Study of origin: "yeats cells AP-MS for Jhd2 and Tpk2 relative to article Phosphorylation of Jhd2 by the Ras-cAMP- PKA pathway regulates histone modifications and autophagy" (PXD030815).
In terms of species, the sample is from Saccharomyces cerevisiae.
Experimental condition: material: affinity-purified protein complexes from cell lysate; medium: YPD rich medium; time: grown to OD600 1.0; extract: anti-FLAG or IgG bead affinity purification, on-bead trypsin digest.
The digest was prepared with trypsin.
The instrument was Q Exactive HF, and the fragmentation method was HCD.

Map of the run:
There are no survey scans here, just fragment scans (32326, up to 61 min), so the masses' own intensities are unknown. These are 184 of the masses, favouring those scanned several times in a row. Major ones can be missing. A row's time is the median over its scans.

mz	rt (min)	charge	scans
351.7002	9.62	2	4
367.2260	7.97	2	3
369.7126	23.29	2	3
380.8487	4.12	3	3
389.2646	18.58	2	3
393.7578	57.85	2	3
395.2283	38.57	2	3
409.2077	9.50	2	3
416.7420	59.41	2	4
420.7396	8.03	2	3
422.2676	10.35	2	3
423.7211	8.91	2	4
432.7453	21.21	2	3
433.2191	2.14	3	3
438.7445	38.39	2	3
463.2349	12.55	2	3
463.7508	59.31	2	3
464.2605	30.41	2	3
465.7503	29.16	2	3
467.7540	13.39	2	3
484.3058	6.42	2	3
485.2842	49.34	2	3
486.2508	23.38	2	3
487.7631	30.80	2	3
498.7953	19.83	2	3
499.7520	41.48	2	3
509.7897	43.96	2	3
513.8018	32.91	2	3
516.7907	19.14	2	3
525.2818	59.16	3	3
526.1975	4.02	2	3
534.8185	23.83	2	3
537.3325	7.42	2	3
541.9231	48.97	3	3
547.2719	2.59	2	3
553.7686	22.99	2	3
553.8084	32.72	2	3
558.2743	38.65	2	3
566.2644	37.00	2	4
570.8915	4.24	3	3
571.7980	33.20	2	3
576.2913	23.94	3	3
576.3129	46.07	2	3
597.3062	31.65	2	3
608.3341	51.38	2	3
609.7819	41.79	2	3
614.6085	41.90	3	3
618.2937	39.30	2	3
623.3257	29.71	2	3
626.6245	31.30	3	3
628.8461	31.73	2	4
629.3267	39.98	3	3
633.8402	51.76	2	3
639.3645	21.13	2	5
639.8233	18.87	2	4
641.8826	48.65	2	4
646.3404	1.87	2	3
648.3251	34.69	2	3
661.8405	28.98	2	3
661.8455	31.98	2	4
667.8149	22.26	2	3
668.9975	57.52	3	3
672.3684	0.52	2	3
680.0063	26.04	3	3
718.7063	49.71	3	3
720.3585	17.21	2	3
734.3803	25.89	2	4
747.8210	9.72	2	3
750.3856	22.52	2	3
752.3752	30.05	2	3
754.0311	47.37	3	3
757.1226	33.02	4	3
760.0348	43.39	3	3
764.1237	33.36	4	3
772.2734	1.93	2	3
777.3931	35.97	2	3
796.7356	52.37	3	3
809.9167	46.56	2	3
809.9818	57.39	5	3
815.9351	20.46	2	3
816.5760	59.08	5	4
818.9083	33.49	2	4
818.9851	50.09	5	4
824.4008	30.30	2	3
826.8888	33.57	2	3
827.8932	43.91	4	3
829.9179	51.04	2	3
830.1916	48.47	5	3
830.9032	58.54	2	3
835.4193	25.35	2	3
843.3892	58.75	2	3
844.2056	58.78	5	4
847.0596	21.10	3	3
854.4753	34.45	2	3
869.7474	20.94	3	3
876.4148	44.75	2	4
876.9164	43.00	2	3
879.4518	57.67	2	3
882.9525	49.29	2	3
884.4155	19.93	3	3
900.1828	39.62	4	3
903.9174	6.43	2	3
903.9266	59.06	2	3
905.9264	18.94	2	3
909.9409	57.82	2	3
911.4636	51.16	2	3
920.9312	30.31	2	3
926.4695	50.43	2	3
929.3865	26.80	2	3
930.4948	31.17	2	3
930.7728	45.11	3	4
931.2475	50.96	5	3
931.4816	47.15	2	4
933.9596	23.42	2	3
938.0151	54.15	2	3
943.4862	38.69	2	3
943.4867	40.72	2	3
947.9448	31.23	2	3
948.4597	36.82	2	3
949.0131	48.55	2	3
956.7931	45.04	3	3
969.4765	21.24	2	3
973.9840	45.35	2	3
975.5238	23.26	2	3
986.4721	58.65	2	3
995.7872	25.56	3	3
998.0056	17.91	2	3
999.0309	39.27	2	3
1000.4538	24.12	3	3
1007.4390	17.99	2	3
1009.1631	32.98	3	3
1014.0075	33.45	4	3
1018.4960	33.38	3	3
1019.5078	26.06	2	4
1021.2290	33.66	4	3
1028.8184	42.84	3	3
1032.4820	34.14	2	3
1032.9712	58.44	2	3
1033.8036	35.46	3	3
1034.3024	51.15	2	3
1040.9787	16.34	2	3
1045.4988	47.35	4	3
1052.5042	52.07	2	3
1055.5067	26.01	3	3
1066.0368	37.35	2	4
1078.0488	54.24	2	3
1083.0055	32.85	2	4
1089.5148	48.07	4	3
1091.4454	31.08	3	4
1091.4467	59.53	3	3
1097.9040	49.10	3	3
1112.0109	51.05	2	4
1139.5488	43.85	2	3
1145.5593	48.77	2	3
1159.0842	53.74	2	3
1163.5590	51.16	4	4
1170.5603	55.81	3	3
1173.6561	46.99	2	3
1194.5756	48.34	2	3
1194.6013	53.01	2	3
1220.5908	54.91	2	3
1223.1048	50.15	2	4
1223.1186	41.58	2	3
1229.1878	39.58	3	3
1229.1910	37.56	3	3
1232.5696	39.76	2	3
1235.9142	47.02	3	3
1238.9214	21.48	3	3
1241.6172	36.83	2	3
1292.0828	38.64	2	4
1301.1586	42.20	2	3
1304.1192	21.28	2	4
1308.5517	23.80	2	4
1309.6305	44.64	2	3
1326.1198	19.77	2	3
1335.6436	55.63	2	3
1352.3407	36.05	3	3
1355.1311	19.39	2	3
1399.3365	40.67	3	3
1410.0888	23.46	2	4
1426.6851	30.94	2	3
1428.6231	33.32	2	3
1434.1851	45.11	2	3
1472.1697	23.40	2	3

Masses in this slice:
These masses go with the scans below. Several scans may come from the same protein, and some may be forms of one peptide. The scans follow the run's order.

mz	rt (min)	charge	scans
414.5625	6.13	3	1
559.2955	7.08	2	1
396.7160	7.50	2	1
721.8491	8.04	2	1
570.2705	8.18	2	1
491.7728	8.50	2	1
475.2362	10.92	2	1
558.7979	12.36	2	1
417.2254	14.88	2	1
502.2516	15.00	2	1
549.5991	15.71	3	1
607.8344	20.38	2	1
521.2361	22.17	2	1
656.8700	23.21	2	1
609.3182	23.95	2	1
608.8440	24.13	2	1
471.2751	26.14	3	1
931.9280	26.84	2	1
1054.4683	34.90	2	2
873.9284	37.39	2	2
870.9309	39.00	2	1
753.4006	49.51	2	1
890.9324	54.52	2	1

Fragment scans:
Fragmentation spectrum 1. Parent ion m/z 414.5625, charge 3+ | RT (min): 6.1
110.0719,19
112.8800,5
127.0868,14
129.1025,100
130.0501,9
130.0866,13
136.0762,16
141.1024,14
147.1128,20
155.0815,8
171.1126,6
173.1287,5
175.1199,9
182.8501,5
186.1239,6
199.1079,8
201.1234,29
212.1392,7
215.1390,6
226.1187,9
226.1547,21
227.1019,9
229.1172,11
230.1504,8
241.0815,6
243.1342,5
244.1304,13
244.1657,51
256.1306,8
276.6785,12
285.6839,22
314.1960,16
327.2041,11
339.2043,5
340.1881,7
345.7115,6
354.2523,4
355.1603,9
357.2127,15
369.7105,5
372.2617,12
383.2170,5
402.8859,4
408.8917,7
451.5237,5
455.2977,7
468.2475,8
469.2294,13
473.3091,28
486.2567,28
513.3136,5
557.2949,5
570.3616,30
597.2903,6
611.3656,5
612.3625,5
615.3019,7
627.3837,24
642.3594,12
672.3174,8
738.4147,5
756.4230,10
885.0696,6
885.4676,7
Peptide candidates:
- KDLEEGPTKPK, secure
Assignments:
int(GP-28): 127.0868
y(1)-18: 129.1025
y(1)-17: 130.0866
y(1): 147.1128
int(GP): 155.0815
int(PT-28): 171.1126
int(PT): 199.1079
int(DL-28): 201.1234
int(TK-18): 212.1392
int(LE-28): 215.1390
b(2)-18: 226.1187
y(2)-18: 226.1547
b(2)-17: 227.1019
int(DL): 229.1172
int(TK): 230.1504
int(LE): 243.1342
b(2): 244.1304
y(2): 244.1657
int(GPT): 256.1306
y(5)-18^2: 276.6785
y(5)^2: 285.6839
y(6)^2: 314.1960
int(PTK): 327.2041
b(3)-18: 339.2043
b(3)-17: 340.1881
y(3)-18: 354.2523
b(3): 357.2127
y(7)-18^2: 369.7105
y(3): 372.2617
parent-17^3: 408.8917
y(4)-18: 455.2977
b(4)-18: 468.2475
b(4)-17: 469.2294
y(4): 473.3091
b(4): 486.2567
y(10)^2: 557.2949
y(5): 570.3616
b(5)-18: 597.2903
b(5): 615.3019
y(6): 627.3837
b(6): 672.3174
y(7)-18: 738.4147
y(7): 756.4230
y(8): 885.4676

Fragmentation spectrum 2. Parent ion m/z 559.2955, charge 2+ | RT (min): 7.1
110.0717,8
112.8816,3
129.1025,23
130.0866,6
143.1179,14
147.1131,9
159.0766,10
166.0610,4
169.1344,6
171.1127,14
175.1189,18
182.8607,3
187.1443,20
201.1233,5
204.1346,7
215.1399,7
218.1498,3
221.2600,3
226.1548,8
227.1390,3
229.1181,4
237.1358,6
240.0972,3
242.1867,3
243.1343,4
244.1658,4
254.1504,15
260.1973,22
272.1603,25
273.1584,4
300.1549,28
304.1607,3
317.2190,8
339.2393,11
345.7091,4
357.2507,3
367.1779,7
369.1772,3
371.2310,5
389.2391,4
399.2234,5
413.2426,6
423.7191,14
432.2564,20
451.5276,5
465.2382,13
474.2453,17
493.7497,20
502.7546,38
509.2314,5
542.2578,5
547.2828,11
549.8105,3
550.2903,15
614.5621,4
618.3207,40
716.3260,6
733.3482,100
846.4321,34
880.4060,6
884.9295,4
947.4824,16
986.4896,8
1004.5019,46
Peptide candidates:
- IGTIDADKER, secure
Assignments:
a(2): 143.1179
int(GT): 159.0766
b(2): 171.1127
y(1): 175.1189
int(TI-28): 187.1443
int(ID-28): 201.1233
int(TI): 215.1399
int(ID): 229.1181
a(3): 244.1658
b(3)-18: 254.1504
b(3): 272.1603
int(IDA): 300.1549
y(2): 304.1607
y(6)^2: 367.1779
y(7)^2: 423.7191
y(3): 432.2564
y(8)-18^2: 465.2382
y(8)^2: 474.2453
y(9)-18^2: 493.7497
y(9)^2: 502.7546
y(4): 547.2828
parent-18^2: 550.2903
y(5): 618.3207
y(6)-17: 716.3260
y(6): 733.3482
y(7): 846.4321
y(8): 947.4824
y(9)-18: 986.4896
y(9): 1004.5019

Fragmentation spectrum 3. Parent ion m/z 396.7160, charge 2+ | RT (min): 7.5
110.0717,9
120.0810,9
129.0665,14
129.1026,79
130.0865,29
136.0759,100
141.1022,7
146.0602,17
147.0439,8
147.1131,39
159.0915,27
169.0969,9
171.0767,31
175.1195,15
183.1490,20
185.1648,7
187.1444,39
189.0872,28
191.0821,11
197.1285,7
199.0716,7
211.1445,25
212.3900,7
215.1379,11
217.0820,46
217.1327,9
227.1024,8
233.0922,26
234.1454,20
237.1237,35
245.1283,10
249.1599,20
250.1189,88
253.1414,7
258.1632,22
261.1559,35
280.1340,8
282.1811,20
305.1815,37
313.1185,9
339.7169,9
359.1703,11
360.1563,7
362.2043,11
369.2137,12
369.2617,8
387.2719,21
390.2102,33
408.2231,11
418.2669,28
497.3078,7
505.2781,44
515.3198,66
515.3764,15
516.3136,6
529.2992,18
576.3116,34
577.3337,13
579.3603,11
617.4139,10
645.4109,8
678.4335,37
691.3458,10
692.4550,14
Peptide candidates:
- NYPLASK, secure
Assignments:
y(1)-18: 129.1026
y(1)-17: 130.0865
immonium Y: 136.0759
y(1): 147.1131
y(2): 234.1454
y(5)-18^2: 249.1599
a(2): 250.1189
y(5)^2: 258.1632
int(PLA): 282.1811
y(3): 305.1815
int(PLAS): 369.2137
y(4): 418.2669
y(5)-18: 497.3078
y(5): 515.3198

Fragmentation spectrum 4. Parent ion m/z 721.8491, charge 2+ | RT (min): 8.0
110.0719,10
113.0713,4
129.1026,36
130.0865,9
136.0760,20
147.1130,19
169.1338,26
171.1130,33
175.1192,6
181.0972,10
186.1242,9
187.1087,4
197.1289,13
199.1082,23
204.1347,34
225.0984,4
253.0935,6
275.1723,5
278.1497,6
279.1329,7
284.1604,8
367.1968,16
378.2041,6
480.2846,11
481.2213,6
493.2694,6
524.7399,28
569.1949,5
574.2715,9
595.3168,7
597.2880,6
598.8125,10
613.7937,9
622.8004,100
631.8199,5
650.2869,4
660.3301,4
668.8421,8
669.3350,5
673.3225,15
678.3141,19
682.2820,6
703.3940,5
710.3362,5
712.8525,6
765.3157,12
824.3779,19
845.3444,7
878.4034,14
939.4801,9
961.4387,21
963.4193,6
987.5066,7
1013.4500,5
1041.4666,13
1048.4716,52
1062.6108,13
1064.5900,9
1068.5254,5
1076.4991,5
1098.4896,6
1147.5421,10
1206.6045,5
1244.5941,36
Peptide candidates:
- PTPVSHNDDLYGK, secure
Assignments:
immonium H: 110.0719
y(1)-18: 129.1026
y(1)-17: 130.0865
immonium Y: 136.0760
y(1): 147.1130
int(PV-28): 169.1338
a(2): 171.1130
b(2)-18: 181.0972
y(2)-18: 186.1242
y(2)-17: 187.1087
int(PV): 197.1289
b(2): 199.1082
y(2): 204.1347
int(SH): 225.0984
b(3)-18: 278.1497
int(PVS): 284.1604
y(3): 367.1968
y(4): 480.2846
y(8)^2: 481.2213
y(9)^2: 524.7399
y(10)^2: 574.2715
y(11)-18^2: 613.7937
y(11)^2: 622.8004
int(PVSHND): 650.2869
y(12)^2: 673.3225
y(6): 710.3362
y(7): 824.3779
y(8): 961.4387
b(9): 963.4193
y(9): 1048.4716
b(10): 1076.4991
y(10): 1147.5421
y(11): 1244.5941

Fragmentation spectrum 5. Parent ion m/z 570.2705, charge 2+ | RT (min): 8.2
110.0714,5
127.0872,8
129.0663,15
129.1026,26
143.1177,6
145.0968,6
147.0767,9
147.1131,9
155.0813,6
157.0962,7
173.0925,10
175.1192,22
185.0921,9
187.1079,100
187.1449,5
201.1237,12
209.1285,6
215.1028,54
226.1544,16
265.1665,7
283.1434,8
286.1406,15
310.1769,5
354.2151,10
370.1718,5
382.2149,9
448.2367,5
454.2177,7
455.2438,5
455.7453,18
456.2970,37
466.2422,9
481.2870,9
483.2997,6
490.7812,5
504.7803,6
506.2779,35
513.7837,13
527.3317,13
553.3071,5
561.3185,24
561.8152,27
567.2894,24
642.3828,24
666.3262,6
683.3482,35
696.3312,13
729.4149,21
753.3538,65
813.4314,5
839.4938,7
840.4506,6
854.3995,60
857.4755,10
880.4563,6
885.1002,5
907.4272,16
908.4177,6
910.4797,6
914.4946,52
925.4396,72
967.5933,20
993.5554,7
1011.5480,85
Peptide candidates:
- DVATGETYQR, secure
Assignments:
y(1): 175.1192
a(2): 187.1079
b(2): 215.1028
b(3): 286.1406
y(8)-18^2: 454.2177
y(3): 466.2422
y(4): 567.2894
y(5): 696.3312
y(6): 753.3538
y(7): 854.3995
y(8)-18: 907.4272
y(8)-17: 908.4177
y(8): 925.4396

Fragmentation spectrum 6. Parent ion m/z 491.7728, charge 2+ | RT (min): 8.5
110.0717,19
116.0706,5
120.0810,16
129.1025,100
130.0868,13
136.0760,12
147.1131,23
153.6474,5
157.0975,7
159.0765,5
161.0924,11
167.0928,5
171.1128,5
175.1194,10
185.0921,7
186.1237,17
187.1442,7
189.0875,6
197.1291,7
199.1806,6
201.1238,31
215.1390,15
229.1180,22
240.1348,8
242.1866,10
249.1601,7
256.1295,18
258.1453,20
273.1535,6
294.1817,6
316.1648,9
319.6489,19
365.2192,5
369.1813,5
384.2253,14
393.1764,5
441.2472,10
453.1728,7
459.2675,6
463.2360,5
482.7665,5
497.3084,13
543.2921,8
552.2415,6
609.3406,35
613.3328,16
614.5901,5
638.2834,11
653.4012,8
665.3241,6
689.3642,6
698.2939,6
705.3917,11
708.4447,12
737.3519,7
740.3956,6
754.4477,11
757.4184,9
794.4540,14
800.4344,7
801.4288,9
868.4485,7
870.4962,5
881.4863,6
Peptide candidates:
- TSGKPFAFK, probable
Assignments:
immonium F: 120.0810
y(1)-18: 129.1025
y(1)-17: 130.0868
y(1): 147.1131
a(2): 161.0924
b(2): 189.0875
y(2): 294.1817
int(PFA): 316.1648
y(3): 365.2192
y(8)^2: 441.2472
int(PFAF): 463.2360
parent-18^2: 482.7665
y(5): 609.3406
b(7): 689.3642
y(7): 794.4540
y(8): 881.4863

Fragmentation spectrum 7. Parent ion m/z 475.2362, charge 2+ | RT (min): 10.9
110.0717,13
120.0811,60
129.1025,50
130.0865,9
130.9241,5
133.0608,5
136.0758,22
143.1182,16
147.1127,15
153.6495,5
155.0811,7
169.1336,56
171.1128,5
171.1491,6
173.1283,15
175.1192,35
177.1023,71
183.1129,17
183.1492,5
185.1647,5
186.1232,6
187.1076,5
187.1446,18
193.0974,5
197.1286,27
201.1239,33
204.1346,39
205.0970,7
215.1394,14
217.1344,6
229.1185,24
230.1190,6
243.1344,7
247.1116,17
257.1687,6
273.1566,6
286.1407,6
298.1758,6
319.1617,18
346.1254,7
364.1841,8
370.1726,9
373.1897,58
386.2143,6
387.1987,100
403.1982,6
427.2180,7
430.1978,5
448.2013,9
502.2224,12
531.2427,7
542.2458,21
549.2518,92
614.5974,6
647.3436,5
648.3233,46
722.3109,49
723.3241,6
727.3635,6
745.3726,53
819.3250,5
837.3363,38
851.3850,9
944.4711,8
Peptide candidates:
- GFPVTEDGK, secure
Assignments:
immonium F: 120.0811
y(1)-18: 129.1025
y(1)-17: 130.0865
y(1): 147.1127
int(PV-28): 169.1336
int(VT-28): 173.1283
a(2): 177.1023
int(VT-18): 183.1129
y(2)-18: 186.1232
y(2)-17: 187.1076
int(PV): 197.1286
int(VT): 201.1239
y(2): 204.1346
b(2): 205.0970
int(PVT): 298.1758
y(3): 319.1617
int(TED): 346.1254
y(7)-18^2: 364.1841
y(7)^2: 373.1897
int(PVTE): 427.2180
y(4)-18: 430.1978
y(4): 448.2013
y(5)-18: 531.2427
int(PVTED): 542.2458
y(5): 549.2518
y(6): 648.3233
y(7)-18: 727.3635
y(7): 745.3726

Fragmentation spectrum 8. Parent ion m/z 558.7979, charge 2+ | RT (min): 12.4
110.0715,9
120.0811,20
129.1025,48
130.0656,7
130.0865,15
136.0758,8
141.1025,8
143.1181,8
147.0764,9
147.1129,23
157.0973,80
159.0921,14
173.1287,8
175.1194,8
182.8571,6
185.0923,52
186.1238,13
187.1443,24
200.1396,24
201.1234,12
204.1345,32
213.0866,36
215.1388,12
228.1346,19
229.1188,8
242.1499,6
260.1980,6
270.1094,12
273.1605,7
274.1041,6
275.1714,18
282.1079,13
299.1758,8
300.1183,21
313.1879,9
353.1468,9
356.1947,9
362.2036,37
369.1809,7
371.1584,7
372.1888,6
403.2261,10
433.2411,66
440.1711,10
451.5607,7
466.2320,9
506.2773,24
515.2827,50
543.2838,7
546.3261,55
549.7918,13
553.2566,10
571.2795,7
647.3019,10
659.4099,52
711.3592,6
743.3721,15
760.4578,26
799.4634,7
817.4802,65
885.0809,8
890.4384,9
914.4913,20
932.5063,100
Peptide candidates:
- SPDGTLIASAGK, secure
Assignments:
y(1)-18: 129.1025
y(1)-17: 130.0865
y(1): 147.1129
a(2): 157.0973
b(2): 185.0923
y(2)-18: 186.1238
int(TL-28): 187.1443
y(2): 204.1345
int(PD): 213.0866
int(TL): 215.1388
int(PDG): 270.1094
int(DGT): 274.1041
y(3): 275.1714
b(3)-18: 282.1079
b(3): 300.1183
y(4): 362.2036
int(PDGT): 371.1584
y(5): 433.2411
y(11)-18^2: 506.2773
y(11)^2: 515.2827
y(6): 546.3261
parent-18^2: 549.7918
b(6)-18: 553.2566
y(7): 659.4099
y(8): 760.4578
y(9)-18: 799.4634
y(9): 817.4802
y(10)-18: 914.4913
y(10): 932.5063

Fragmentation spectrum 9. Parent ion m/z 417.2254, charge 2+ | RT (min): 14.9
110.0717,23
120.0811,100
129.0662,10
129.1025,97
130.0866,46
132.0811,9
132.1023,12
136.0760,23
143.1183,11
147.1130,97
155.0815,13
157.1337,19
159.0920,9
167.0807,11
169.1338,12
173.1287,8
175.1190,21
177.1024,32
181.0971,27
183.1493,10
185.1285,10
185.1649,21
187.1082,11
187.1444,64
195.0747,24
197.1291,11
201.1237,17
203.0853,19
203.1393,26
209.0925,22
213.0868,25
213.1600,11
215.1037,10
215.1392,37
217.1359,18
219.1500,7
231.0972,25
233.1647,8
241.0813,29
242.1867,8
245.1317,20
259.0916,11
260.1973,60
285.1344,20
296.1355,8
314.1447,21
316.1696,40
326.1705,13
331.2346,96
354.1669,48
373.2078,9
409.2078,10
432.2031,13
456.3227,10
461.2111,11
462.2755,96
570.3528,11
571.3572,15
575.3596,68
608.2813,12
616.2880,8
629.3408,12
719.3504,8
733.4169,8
Peptide candidates:
- EELMALK, secure
Assignments:
y(1)-18: 129.1025
y(1)-17: 130.0866
y(1): 147.1130
a(2): 231.0972
b(2)-18: 241.0813
y(2)-18: 242.1867
b(2): 259.0916
y(2): 260.1973
int(LMA): 316.1696
y(3): 331.2346
b(3)-18: 354.1669
y(4): 462.2755
y(5): 575.3596

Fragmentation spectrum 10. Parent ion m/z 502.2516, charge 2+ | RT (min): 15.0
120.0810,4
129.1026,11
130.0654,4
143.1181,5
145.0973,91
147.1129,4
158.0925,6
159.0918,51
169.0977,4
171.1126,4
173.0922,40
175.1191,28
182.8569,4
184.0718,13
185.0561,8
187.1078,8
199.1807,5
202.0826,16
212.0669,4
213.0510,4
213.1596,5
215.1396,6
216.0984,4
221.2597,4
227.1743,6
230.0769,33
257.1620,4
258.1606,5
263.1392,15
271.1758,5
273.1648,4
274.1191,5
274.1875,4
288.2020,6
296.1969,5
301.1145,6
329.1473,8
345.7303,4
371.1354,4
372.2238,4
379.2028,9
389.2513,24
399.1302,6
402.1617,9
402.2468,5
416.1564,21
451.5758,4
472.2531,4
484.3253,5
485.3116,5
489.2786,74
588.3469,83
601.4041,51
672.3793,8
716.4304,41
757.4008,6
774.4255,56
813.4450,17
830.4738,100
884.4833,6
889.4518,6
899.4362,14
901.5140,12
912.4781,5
Peptide candidates:
- NDWVSQVR, secure
Assignments:
y(1)-17: 158.0925
immonium W: 159.0918
int(VS-18): 169.0977
y(1): 175.1191
int(VS): 187.1078
a(2): 202.0826
b(2)-18: 212.0669
b(2)-17: 213.0510
int(SQ): 216.0984
b(2): 230.0769
y(2)-17: 257.1620
y(2): 274.1875
y(6)-17^2: 379.2028
b(3)-17: 399.1302
y(3): 402.2468
b(3): 416.1564
y(4)-17: 472.2531
y(4): 489.2786
y(5): 588.3469
y(6)-17: 757.4008
y(6): 774.4255
y(7): 889.4518

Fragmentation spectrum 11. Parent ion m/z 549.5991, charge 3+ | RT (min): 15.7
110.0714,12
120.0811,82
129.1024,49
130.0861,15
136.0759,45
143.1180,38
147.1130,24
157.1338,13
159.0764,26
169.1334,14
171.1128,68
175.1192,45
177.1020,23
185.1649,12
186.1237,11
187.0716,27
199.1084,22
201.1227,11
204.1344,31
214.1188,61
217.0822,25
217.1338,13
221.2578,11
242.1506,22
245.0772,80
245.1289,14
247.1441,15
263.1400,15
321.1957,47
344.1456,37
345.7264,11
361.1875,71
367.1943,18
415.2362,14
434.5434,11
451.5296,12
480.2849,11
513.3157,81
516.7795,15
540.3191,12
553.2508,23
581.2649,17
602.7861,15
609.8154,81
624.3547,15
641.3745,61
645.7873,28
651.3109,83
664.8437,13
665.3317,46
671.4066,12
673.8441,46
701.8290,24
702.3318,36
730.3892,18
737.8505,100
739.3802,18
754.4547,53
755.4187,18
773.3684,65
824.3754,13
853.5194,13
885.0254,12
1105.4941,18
Compared with scan 4, the neutral mass is about 204.09 Da heavier. Recurring here: that scan's y(1), y(2), y(3), y(4) and y(7).
Peptide candidates:
- FPTPVSH[Carbamidomethyl]NDDLYGK, favoured
Assignments:
immonium H: 110.0714
immonium F: 120.0811
y(1)-18: 129.1024
y(1)-17: 130.0861
immonium Y: 136.0759
y(1): 147.1130
y(2)-18: 186.1237
y(2): 204.1344
a(2): 217.1338
b(2): 245.1289
int(DDL): 344.1456
y(3): 367.1943
y(11)^3: 434.5434
y(4): 480.2849
y(9)^2: 553.2508
y(10)^2: 602.7861
y(11)^2: 651.3109
y(12)^2: 701.8290
y(12)^2 13C: 702.3318
y(7): 824.3754
y(9): 1105.4941

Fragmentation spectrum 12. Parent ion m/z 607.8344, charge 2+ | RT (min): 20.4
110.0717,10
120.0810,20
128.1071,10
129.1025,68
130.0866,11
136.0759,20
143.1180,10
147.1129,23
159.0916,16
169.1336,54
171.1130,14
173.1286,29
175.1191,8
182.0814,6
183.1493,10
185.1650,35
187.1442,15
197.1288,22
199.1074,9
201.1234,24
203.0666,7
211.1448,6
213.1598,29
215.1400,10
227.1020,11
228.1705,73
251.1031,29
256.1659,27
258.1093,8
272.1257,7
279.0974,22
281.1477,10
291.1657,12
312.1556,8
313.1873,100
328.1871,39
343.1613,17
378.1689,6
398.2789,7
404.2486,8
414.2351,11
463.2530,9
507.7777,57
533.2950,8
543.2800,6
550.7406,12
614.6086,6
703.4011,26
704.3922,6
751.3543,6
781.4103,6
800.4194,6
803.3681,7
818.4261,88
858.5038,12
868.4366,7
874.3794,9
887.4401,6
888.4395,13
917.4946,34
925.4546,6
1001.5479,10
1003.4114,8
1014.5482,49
Peptide candidates:
- VTPVDGLEGTVK, secure
Assignments:
y(1)-18: 129.1025
y(1)-17: 130.0866
y(1): 147.1129
a(2): 173.1286
b(2): 201.1234
y(2)-18: 228.1705
int(VDG): 272.1257
int(PVD): 312.1556
y(4): 404.2486
y(10)^2: 507.7777
y(5): 533.2950
y(7): 703.4011
y(8)-18: 800.4194
y(8): 818.4261
b(9): 868.4366
y(9): 917.4946
y(10): 1014.5482

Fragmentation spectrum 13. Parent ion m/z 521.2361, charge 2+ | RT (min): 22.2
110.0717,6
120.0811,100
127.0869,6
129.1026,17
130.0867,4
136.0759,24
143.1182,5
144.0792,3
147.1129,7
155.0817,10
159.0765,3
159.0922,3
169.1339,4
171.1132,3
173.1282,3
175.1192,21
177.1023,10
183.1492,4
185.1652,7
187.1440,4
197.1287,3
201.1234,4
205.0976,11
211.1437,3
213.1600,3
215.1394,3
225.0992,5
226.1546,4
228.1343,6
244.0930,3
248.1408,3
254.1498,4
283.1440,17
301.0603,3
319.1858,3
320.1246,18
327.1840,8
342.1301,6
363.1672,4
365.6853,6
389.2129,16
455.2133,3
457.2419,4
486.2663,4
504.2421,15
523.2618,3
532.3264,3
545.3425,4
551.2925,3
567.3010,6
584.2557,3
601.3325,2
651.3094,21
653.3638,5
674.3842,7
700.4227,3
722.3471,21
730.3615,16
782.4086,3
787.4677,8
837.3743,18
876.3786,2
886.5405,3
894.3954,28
Peptide candidates:
- FGDAFDVDR, secure
Assignments:
immonium F: 120.0811
y(1): 175.1192
a(2): 177.1023
b(2): 205.0976
int(GDA): 244.0930
b(3): 320.1246
y(3): 389.2129
y(4): 504.2421
y(5): 651.3094
y(6): 722.3471
y(7): 837.3743
y(8)-18: 876.3786
y(8): 894.3954

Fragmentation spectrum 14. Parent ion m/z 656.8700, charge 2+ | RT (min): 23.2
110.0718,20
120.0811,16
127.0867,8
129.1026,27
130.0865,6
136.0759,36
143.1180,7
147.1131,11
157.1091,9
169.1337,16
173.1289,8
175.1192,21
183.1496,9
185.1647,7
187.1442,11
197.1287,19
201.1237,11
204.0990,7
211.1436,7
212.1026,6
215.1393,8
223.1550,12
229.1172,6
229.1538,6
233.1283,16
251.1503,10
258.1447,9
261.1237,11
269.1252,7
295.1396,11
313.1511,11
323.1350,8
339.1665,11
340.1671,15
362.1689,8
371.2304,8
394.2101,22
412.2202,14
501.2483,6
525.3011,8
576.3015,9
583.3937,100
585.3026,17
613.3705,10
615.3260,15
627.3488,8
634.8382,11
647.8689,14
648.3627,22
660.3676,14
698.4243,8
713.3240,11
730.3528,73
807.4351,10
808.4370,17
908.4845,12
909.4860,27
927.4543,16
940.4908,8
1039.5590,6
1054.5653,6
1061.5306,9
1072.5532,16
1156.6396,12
Peptide candidates:
- RPVFDDPLVVR, secure
Assignments:
immonium F: 120.0811
y(1)-18: 157.1091
y(1): 175.1192
int(VFD): 362.1689
y(5): 583.3937
b(5): 615.3260
parent-18^2: 647.8689
parent-17^2: 648.3627
y(6): 698.4243
b(6)-17: 713.3240
b(6): 730.3528
b(8): 940.4908
b(9): 1039.5590
y(10): 1156.6396

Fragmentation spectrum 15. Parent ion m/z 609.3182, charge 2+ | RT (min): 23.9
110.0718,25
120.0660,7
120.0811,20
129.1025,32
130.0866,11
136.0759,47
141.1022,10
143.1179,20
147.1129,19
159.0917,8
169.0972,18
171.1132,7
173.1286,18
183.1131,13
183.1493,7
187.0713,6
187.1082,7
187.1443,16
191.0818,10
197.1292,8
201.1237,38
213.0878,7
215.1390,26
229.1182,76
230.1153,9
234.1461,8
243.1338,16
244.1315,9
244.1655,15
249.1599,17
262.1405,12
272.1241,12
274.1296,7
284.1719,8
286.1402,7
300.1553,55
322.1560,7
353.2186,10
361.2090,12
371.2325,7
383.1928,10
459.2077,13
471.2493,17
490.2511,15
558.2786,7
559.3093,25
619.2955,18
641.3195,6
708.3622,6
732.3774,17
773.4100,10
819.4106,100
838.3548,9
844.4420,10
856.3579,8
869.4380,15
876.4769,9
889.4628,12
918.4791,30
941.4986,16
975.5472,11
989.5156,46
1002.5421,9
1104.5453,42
Peptide candidates:
- IDAVSLEEVDK, secure
Assignments:
y(1)-18: 129.1025
y(1)-17: 130.0866
int(AV-28): 143.1179
y(1): 147.1129
int(VS-18): 169.0972
int(AV): 171.1132
int(DA): 187.0713
int(VS): 187.1082
a(2): 201.1237
int(LE-28): 215.1390
b(2): 229.1182
int(LE): 243.1338
y(2)-18: 244.1315
y(2): 262.1405
int(DAV): 286.1402
b(3): 300.1553
y(3): 361.2090
int(AVSL): 371.2325
int(SLEE): 459.2077
y(4): 490.2511
y(5): 619.2955
y(6): 732.3774
y(7): 819.4106
y(8): 918.4791
y(9): 989.5156
y(10): 1104.5453

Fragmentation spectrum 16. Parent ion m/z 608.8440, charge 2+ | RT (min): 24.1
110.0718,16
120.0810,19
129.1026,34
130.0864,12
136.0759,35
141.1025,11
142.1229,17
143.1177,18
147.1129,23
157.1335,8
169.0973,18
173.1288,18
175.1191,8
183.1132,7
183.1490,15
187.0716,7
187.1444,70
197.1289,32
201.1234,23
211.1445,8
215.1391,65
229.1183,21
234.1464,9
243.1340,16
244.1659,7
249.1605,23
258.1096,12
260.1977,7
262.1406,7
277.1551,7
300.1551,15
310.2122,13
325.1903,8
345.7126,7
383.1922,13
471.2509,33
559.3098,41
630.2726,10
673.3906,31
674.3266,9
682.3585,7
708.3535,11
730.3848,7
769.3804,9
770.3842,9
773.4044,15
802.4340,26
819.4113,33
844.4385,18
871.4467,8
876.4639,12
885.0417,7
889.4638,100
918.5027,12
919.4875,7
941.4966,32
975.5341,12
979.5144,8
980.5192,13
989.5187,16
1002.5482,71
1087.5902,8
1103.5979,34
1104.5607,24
Peptide candidates:
- ITLSEGNEILK, secure
Assignments:
y(1)-18: 129.1026
y(1)-17: 130.0864
y(1): 147.1129
a(2): 187.1444
b(2)-18: 197.1289
b(2): 215.1391
y(2): 260.1977
b(3)-18: 310.2122
y(6): 673.3906
y(7): 802.4340
y(8)-18: 871.4467
y(8): 889.4638
y(9): 1002.5482
y(10): 1103.5979

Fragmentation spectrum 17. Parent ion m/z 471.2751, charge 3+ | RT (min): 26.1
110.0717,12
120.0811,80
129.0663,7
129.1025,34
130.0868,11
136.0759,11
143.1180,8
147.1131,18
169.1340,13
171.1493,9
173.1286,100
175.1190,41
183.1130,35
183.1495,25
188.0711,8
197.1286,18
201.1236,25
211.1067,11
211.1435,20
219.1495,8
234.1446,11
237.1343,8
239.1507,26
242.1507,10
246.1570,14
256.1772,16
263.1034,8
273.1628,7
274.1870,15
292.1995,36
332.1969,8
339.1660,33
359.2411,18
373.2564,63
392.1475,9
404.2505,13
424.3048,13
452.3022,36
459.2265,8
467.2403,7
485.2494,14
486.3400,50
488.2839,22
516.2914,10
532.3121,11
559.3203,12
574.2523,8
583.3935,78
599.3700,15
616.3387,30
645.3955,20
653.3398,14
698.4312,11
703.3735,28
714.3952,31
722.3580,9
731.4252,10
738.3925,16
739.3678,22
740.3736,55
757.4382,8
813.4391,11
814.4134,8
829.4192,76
Against scan 14, the neutral mass is about 99.08 Da heavier. Shared peaks include scan 14's y(1), y(5) and y(6). Moved by the same mass: that scan's b(5) to 714.3952 (b(6) here), b(6) to 829.4192 (b(7) here).
Peptide candidates:
- VRPVFDDPLVVR, secure
Assignments:
b(2)-17^2: 120.0811
int(PV-28): 169.1340
y(1): 175.1190
int(PL-28): 183.1495
int(PV): 197.1286
int(PL): 211.1435
b(2)-17: 239.1507
b(2): 256.1772
int(FD): 263.1034
y(2): 274.1870
y(5)^2: 292.1995
y(3): 373.2564
a(4): 424.3048
b(4): 452.3022
int(PVFD): 459.2265
y(4): 486.3400
int(PVFDD): 574.2523
y(5): 583.3935
b(5): 599.3700
y(6): 698.4312
b(6): 714.3952
y(7): 813.4391
b(7): 829.4192

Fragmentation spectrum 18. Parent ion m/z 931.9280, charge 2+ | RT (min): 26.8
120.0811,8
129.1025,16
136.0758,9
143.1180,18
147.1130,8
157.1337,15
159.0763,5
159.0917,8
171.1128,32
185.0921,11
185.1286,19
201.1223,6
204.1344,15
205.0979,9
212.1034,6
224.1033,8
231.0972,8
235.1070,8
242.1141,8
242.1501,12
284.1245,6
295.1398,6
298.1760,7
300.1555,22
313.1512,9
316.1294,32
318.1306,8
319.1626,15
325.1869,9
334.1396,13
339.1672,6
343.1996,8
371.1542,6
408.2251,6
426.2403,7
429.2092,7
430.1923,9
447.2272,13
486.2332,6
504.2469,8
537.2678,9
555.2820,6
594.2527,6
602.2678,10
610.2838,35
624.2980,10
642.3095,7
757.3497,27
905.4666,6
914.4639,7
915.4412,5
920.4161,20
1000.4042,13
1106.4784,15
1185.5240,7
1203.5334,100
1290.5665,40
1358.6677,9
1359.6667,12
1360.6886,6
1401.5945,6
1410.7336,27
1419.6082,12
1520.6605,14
Peptide candidates:
- LAGTTESPGEYFYQDGK, secure
Assignments:
immonium F: 120.0811
y(1)-18: 129.1025
immonium Y: 136.0758
y(1): 147.1130
a(2): 157.1337
int(GT): 159.0763
int(SP): 185.0921
b(2): 185.1286
y(2): 204.1344
int(SPG-18): 224.1033
int(TE): 231.0972
int(SPG): 242.1141
b(3): 242.1501
int(PGE): 284.1245
int(TES): 318.1306
y(3): 319.1626
b(4)-18: 325.1869
b(4): 343.1996
int(ESPG): 371.1542
y(4)-18: 429.2092
y(4)-17: 430.1923
b(6)-18: 555.2820
int(PGEYF): 594.2527
y(10)^2: 602.2678
y(5): 610.2838
b(7)-18: 642.3095
y(6): 757.3497
y(7): 920.4161
y(10)-18: 1185.5240
y(10): 1203.5334
y(11): 1290.5665
y(12)-18: 1401.5945
y(12): 1419.6082
y(13): 1520.6605

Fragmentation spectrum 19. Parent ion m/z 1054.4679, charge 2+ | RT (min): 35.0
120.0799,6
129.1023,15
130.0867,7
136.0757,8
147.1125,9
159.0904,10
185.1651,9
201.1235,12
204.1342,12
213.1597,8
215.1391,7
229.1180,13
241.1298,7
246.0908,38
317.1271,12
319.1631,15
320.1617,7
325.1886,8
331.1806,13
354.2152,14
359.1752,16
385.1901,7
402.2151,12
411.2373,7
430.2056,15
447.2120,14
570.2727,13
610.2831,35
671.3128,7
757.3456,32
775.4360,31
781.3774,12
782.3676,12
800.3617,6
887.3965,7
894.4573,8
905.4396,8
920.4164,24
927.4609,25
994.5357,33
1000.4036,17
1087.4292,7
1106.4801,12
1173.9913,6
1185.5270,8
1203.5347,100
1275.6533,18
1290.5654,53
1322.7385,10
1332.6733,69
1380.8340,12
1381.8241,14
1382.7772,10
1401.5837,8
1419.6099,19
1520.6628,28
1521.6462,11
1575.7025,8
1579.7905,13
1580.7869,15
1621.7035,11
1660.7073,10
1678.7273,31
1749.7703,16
Relative to scan 18, this peptide measures about 245.08 Da heavier. Shared peaks include that scan's y(3), y(5), y(6), y(7), y(10), y(11), y(12) and y(13).
Peptide candidates:
- GGMLAGTTESPGEYFYQDGK, secure
Assignments:
immonium F: 120.0799
y(1)-18: 129.1023
y(1)-17: 130.0867
immonium Y: 136.0757
y(1): 147.1125
y(2): 204.1342
b(3): 246.0908
y(3): 319.1631
a(4): 331.1806
b(4): 359.1752
b(7)-18: 570.2727
y(5): 610.2831
b(8)-18: 671.3128
y(6): 757.3456
b(9)-18: 800.3617
b(10)-18: 887.3965
y(7): 920.4164
y(9): 1106.4801
y(10)-18: 1185.5270
y(10): 1203.5347
y(11): 1290.5654
y(12): 1419.6099
y(13): 1520.6628
y(14): 1621.7035
y(15)-18: 1660.7073
y(15): 1678.7273
y(16): 1749.7703

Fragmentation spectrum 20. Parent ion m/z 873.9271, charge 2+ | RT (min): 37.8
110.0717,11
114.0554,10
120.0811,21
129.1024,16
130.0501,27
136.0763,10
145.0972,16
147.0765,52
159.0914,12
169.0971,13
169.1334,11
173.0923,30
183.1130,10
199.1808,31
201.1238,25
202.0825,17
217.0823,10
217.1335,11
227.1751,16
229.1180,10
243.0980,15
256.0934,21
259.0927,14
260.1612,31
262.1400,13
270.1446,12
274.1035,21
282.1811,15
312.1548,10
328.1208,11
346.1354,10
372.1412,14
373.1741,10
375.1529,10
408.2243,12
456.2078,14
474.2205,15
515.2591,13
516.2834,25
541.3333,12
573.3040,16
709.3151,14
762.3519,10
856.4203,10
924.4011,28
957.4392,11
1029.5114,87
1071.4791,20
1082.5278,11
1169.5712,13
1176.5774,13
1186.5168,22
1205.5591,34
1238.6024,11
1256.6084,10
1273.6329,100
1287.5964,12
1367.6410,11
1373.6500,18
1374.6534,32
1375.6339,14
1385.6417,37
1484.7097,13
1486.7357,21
Peptide candidates:
- GSEVTPFPGIEIDEEK, probable
Assignments:
immonium F: 120.0811
y(1)-18: 129.1024
b(3)-18: 256.0934
b(3): 274.1035
b(4): 373.1741
b(5)-18: 456.2078
b(5): 474.2205
y(9)^2: 515.2591
y(6): 762.3519
y(9): 1029.5114
y(10): 1176.5774
y(11)-17: 1256.6084
y(11): 1273.6329

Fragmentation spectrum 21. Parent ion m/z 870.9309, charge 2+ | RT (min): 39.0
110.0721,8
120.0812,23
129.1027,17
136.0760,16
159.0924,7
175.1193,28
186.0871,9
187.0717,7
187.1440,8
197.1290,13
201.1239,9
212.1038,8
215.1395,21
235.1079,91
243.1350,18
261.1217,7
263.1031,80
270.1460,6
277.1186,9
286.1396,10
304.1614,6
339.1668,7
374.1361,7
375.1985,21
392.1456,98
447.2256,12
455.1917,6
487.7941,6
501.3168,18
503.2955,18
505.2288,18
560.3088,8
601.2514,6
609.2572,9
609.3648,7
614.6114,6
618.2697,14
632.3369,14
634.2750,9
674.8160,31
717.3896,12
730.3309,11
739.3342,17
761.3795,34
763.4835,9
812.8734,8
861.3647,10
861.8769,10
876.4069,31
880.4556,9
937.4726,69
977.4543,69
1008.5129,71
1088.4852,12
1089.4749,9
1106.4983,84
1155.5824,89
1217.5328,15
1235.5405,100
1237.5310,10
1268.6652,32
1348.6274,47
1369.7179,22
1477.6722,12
Peptide candidates:
- ADGQTLFAGYTDNVIR, secure
Assignments:
immonium F: 120.0812
immonium Y: 136.0760
y(1): 175.1193
b(2): 187.0717
b(5)-18: 455.1917
y(4): 501.3168
y(6): 717.3896
y(7): 880.4556
y(8): 937.4726
y(9): 1008.5129
y(10): 1155.5824
y(11): 1268.6652
y(12): 1369.7179

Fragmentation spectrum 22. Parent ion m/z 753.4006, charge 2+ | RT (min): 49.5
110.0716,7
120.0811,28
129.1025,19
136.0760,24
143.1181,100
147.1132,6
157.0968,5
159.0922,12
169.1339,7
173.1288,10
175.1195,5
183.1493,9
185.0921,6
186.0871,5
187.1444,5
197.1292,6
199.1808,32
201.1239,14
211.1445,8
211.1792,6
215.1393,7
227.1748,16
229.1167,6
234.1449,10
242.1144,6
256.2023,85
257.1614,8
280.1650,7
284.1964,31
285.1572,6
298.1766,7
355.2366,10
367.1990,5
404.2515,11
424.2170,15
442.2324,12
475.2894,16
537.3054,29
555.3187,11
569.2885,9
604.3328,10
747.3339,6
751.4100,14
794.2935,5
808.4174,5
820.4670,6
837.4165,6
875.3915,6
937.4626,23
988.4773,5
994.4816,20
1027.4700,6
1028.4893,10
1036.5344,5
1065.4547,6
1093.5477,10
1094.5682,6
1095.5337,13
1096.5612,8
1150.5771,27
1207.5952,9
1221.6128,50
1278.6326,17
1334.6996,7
Peptide candidates:
- GIIAGC[Carbamidomethyl]HGLSHRAR with an M+1 precursor, favoured
Assignments:
immonium H: 110.0716
a(2): 143.1181
y(1): 175.1195
a(3): 256.2023
b(3): 284.1964
b(4): 355.2366
y(9): 1093.5477
y(10): 1150.5771
y(11): 1221.6128
y(12): 1334.6996

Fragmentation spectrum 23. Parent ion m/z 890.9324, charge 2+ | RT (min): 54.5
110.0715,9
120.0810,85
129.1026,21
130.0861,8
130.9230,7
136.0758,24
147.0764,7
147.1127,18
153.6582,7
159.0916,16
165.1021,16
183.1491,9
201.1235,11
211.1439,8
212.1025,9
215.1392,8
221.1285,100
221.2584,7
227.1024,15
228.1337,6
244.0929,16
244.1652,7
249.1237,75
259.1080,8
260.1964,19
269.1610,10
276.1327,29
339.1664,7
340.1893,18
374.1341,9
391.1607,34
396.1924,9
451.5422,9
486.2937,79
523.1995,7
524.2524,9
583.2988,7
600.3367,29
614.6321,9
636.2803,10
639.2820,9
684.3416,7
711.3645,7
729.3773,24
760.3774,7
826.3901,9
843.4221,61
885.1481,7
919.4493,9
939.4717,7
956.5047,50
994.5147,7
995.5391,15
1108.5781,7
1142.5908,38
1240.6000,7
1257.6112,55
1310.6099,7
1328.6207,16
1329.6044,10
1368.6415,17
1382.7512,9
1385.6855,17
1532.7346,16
Peptide candidates:
- TFFQDWLNENPELK, secure
Assignments:
immonium F: 120.0810
y(1)-18: 129.1026
y(1)-17: 130.0861
y(1): 147.1127
immonium W: 159.0916
int(NP): 212.1025
a(2): 221.1285
int(PE): 227.1024
int(LN): 228.1337
int(QD): 244.0929
b(2): 249.1237
y(2): 260.1964
int(FQ): 276.1327
int(PEL): 340.1893
int(FQD): 391.1607
b(3): 396.1924
y(4): 486.2937
b(4): 524.2524
y(5): 600.3367
b(5): 639.2820
y(11)-18^2: 684.3416
y(6)-18: 711.3645
y(6): 729.3773
y(7)-17: 826.3901
y(7): 843.4221
y(8)-17: 939.4717
y(8): 956.5047
y(9): 1142.5908
y(10)-17: 1240.6000
y(10): 1257.6112
y(11)-17: 1368.6415
y(11): 1385.6855
y(12): 1532.7346

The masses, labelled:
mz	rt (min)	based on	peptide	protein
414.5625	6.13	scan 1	KDLEEGPTKPK	FPR3
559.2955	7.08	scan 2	IGTIDADKER	IMD3
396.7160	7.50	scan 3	NYPLASK	IMD3 (or a close relative)
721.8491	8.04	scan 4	PTPVSHNDDLYGK	RPL1A
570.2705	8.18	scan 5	DVATGETYQR	ASC1
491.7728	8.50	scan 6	TSGKPFAFK	FPR3
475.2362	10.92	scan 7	GFPVTEDGK	IMD3 (or a close relative)
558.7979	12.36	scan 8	SPDGTLIASAGK	ASC1
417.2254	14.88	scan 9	EELMALK	KRT9 of Homo sapiens (or a close relative), a contaminant
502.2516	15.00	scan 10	NDWVSQVR	ASC1
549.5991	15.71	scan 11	FPTPVSH[Carbamidomethyl]NDDLYGK (uncertain)	RPL1A, if the peptide is right
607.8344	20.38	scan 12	VTPVDGLEGTVK	LPD1
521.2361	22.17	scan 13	FGDAFDVDR	RPL1A
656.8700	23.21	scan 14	RPVFDDPLVVR	RBG2
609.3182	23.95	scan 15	IDAVSLEEVDK	RBG2
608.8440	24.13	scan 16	ITLSEGNEILK	IMD3 (or a close relative)
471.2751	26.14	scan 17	VRPVFDDPLVVR	RBG2
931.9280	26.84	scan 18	LAGTTESPGEYFYQDGK	IMD3 (or a close relative)
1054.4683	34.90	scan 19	GGMLAGTTESPGEYFYQDGK	IMD3 (or a close relative)
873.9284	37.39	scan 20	GSEVTPFPGIEIDEEK	LPD1
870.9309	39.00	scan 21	ADGQTLFAGYTDNVIR	ASC1
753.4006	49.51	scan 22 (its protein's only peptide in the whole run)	GIIAGC[Carbamidomethyl]HGLSHRAR with an M+1 precursor (uncertain)	RTG2, if the peptide is right (rests on one peptide)
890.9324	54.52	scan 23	TFFQDWLNENPELK	APA1

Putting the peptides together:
- Scans 1 and 6: 2 peptides of Peptidyl-prolyl cis-trans isomerase (FPR3, P38911). These scans cover residues 279-289 and 345-353 of its 411 residues.
- Scans 2, 3, 7, 16, 18 and 19: 6 peptides of Inosine-5'-monophosphate dehydrogenase 3 (IMD3, P50095). These scans cover residues 148-156, 195-205, 235-241, 254-263 and 391-410 of its 523 residues. 5 of the peptides could also come from a close relative.
- Scans 4 and 13: 2 peptides of Large ribosomal subunit protein uL1A (RPL1A, P0CX43). These scans cover residues 68-76 and 135-147 of its 217 residues. Scan 11 may belong here too.
- Scans 5, 8, 10 and 21: 4 peptides of Small ribosomal subunit protein RACK1 (ASC1, P38011). These scans cover residues 93-102, 148-155, 205-216 and 296-311 of its 319 residues.
- Scans 12 and 20: 2 peptides of Dihydrolipoyl dehydrogenase, mitochondrial (LPD1, P09624). These scans cover residues 149-160 and 175-190 of its 499 residues.
- Scans 14, 15 and 17: 3 peptides of Ribosome-interacting GTPase 2 (RBG2, P53295). These scans cover residues 252-262 and 303-314 of its 368 residues.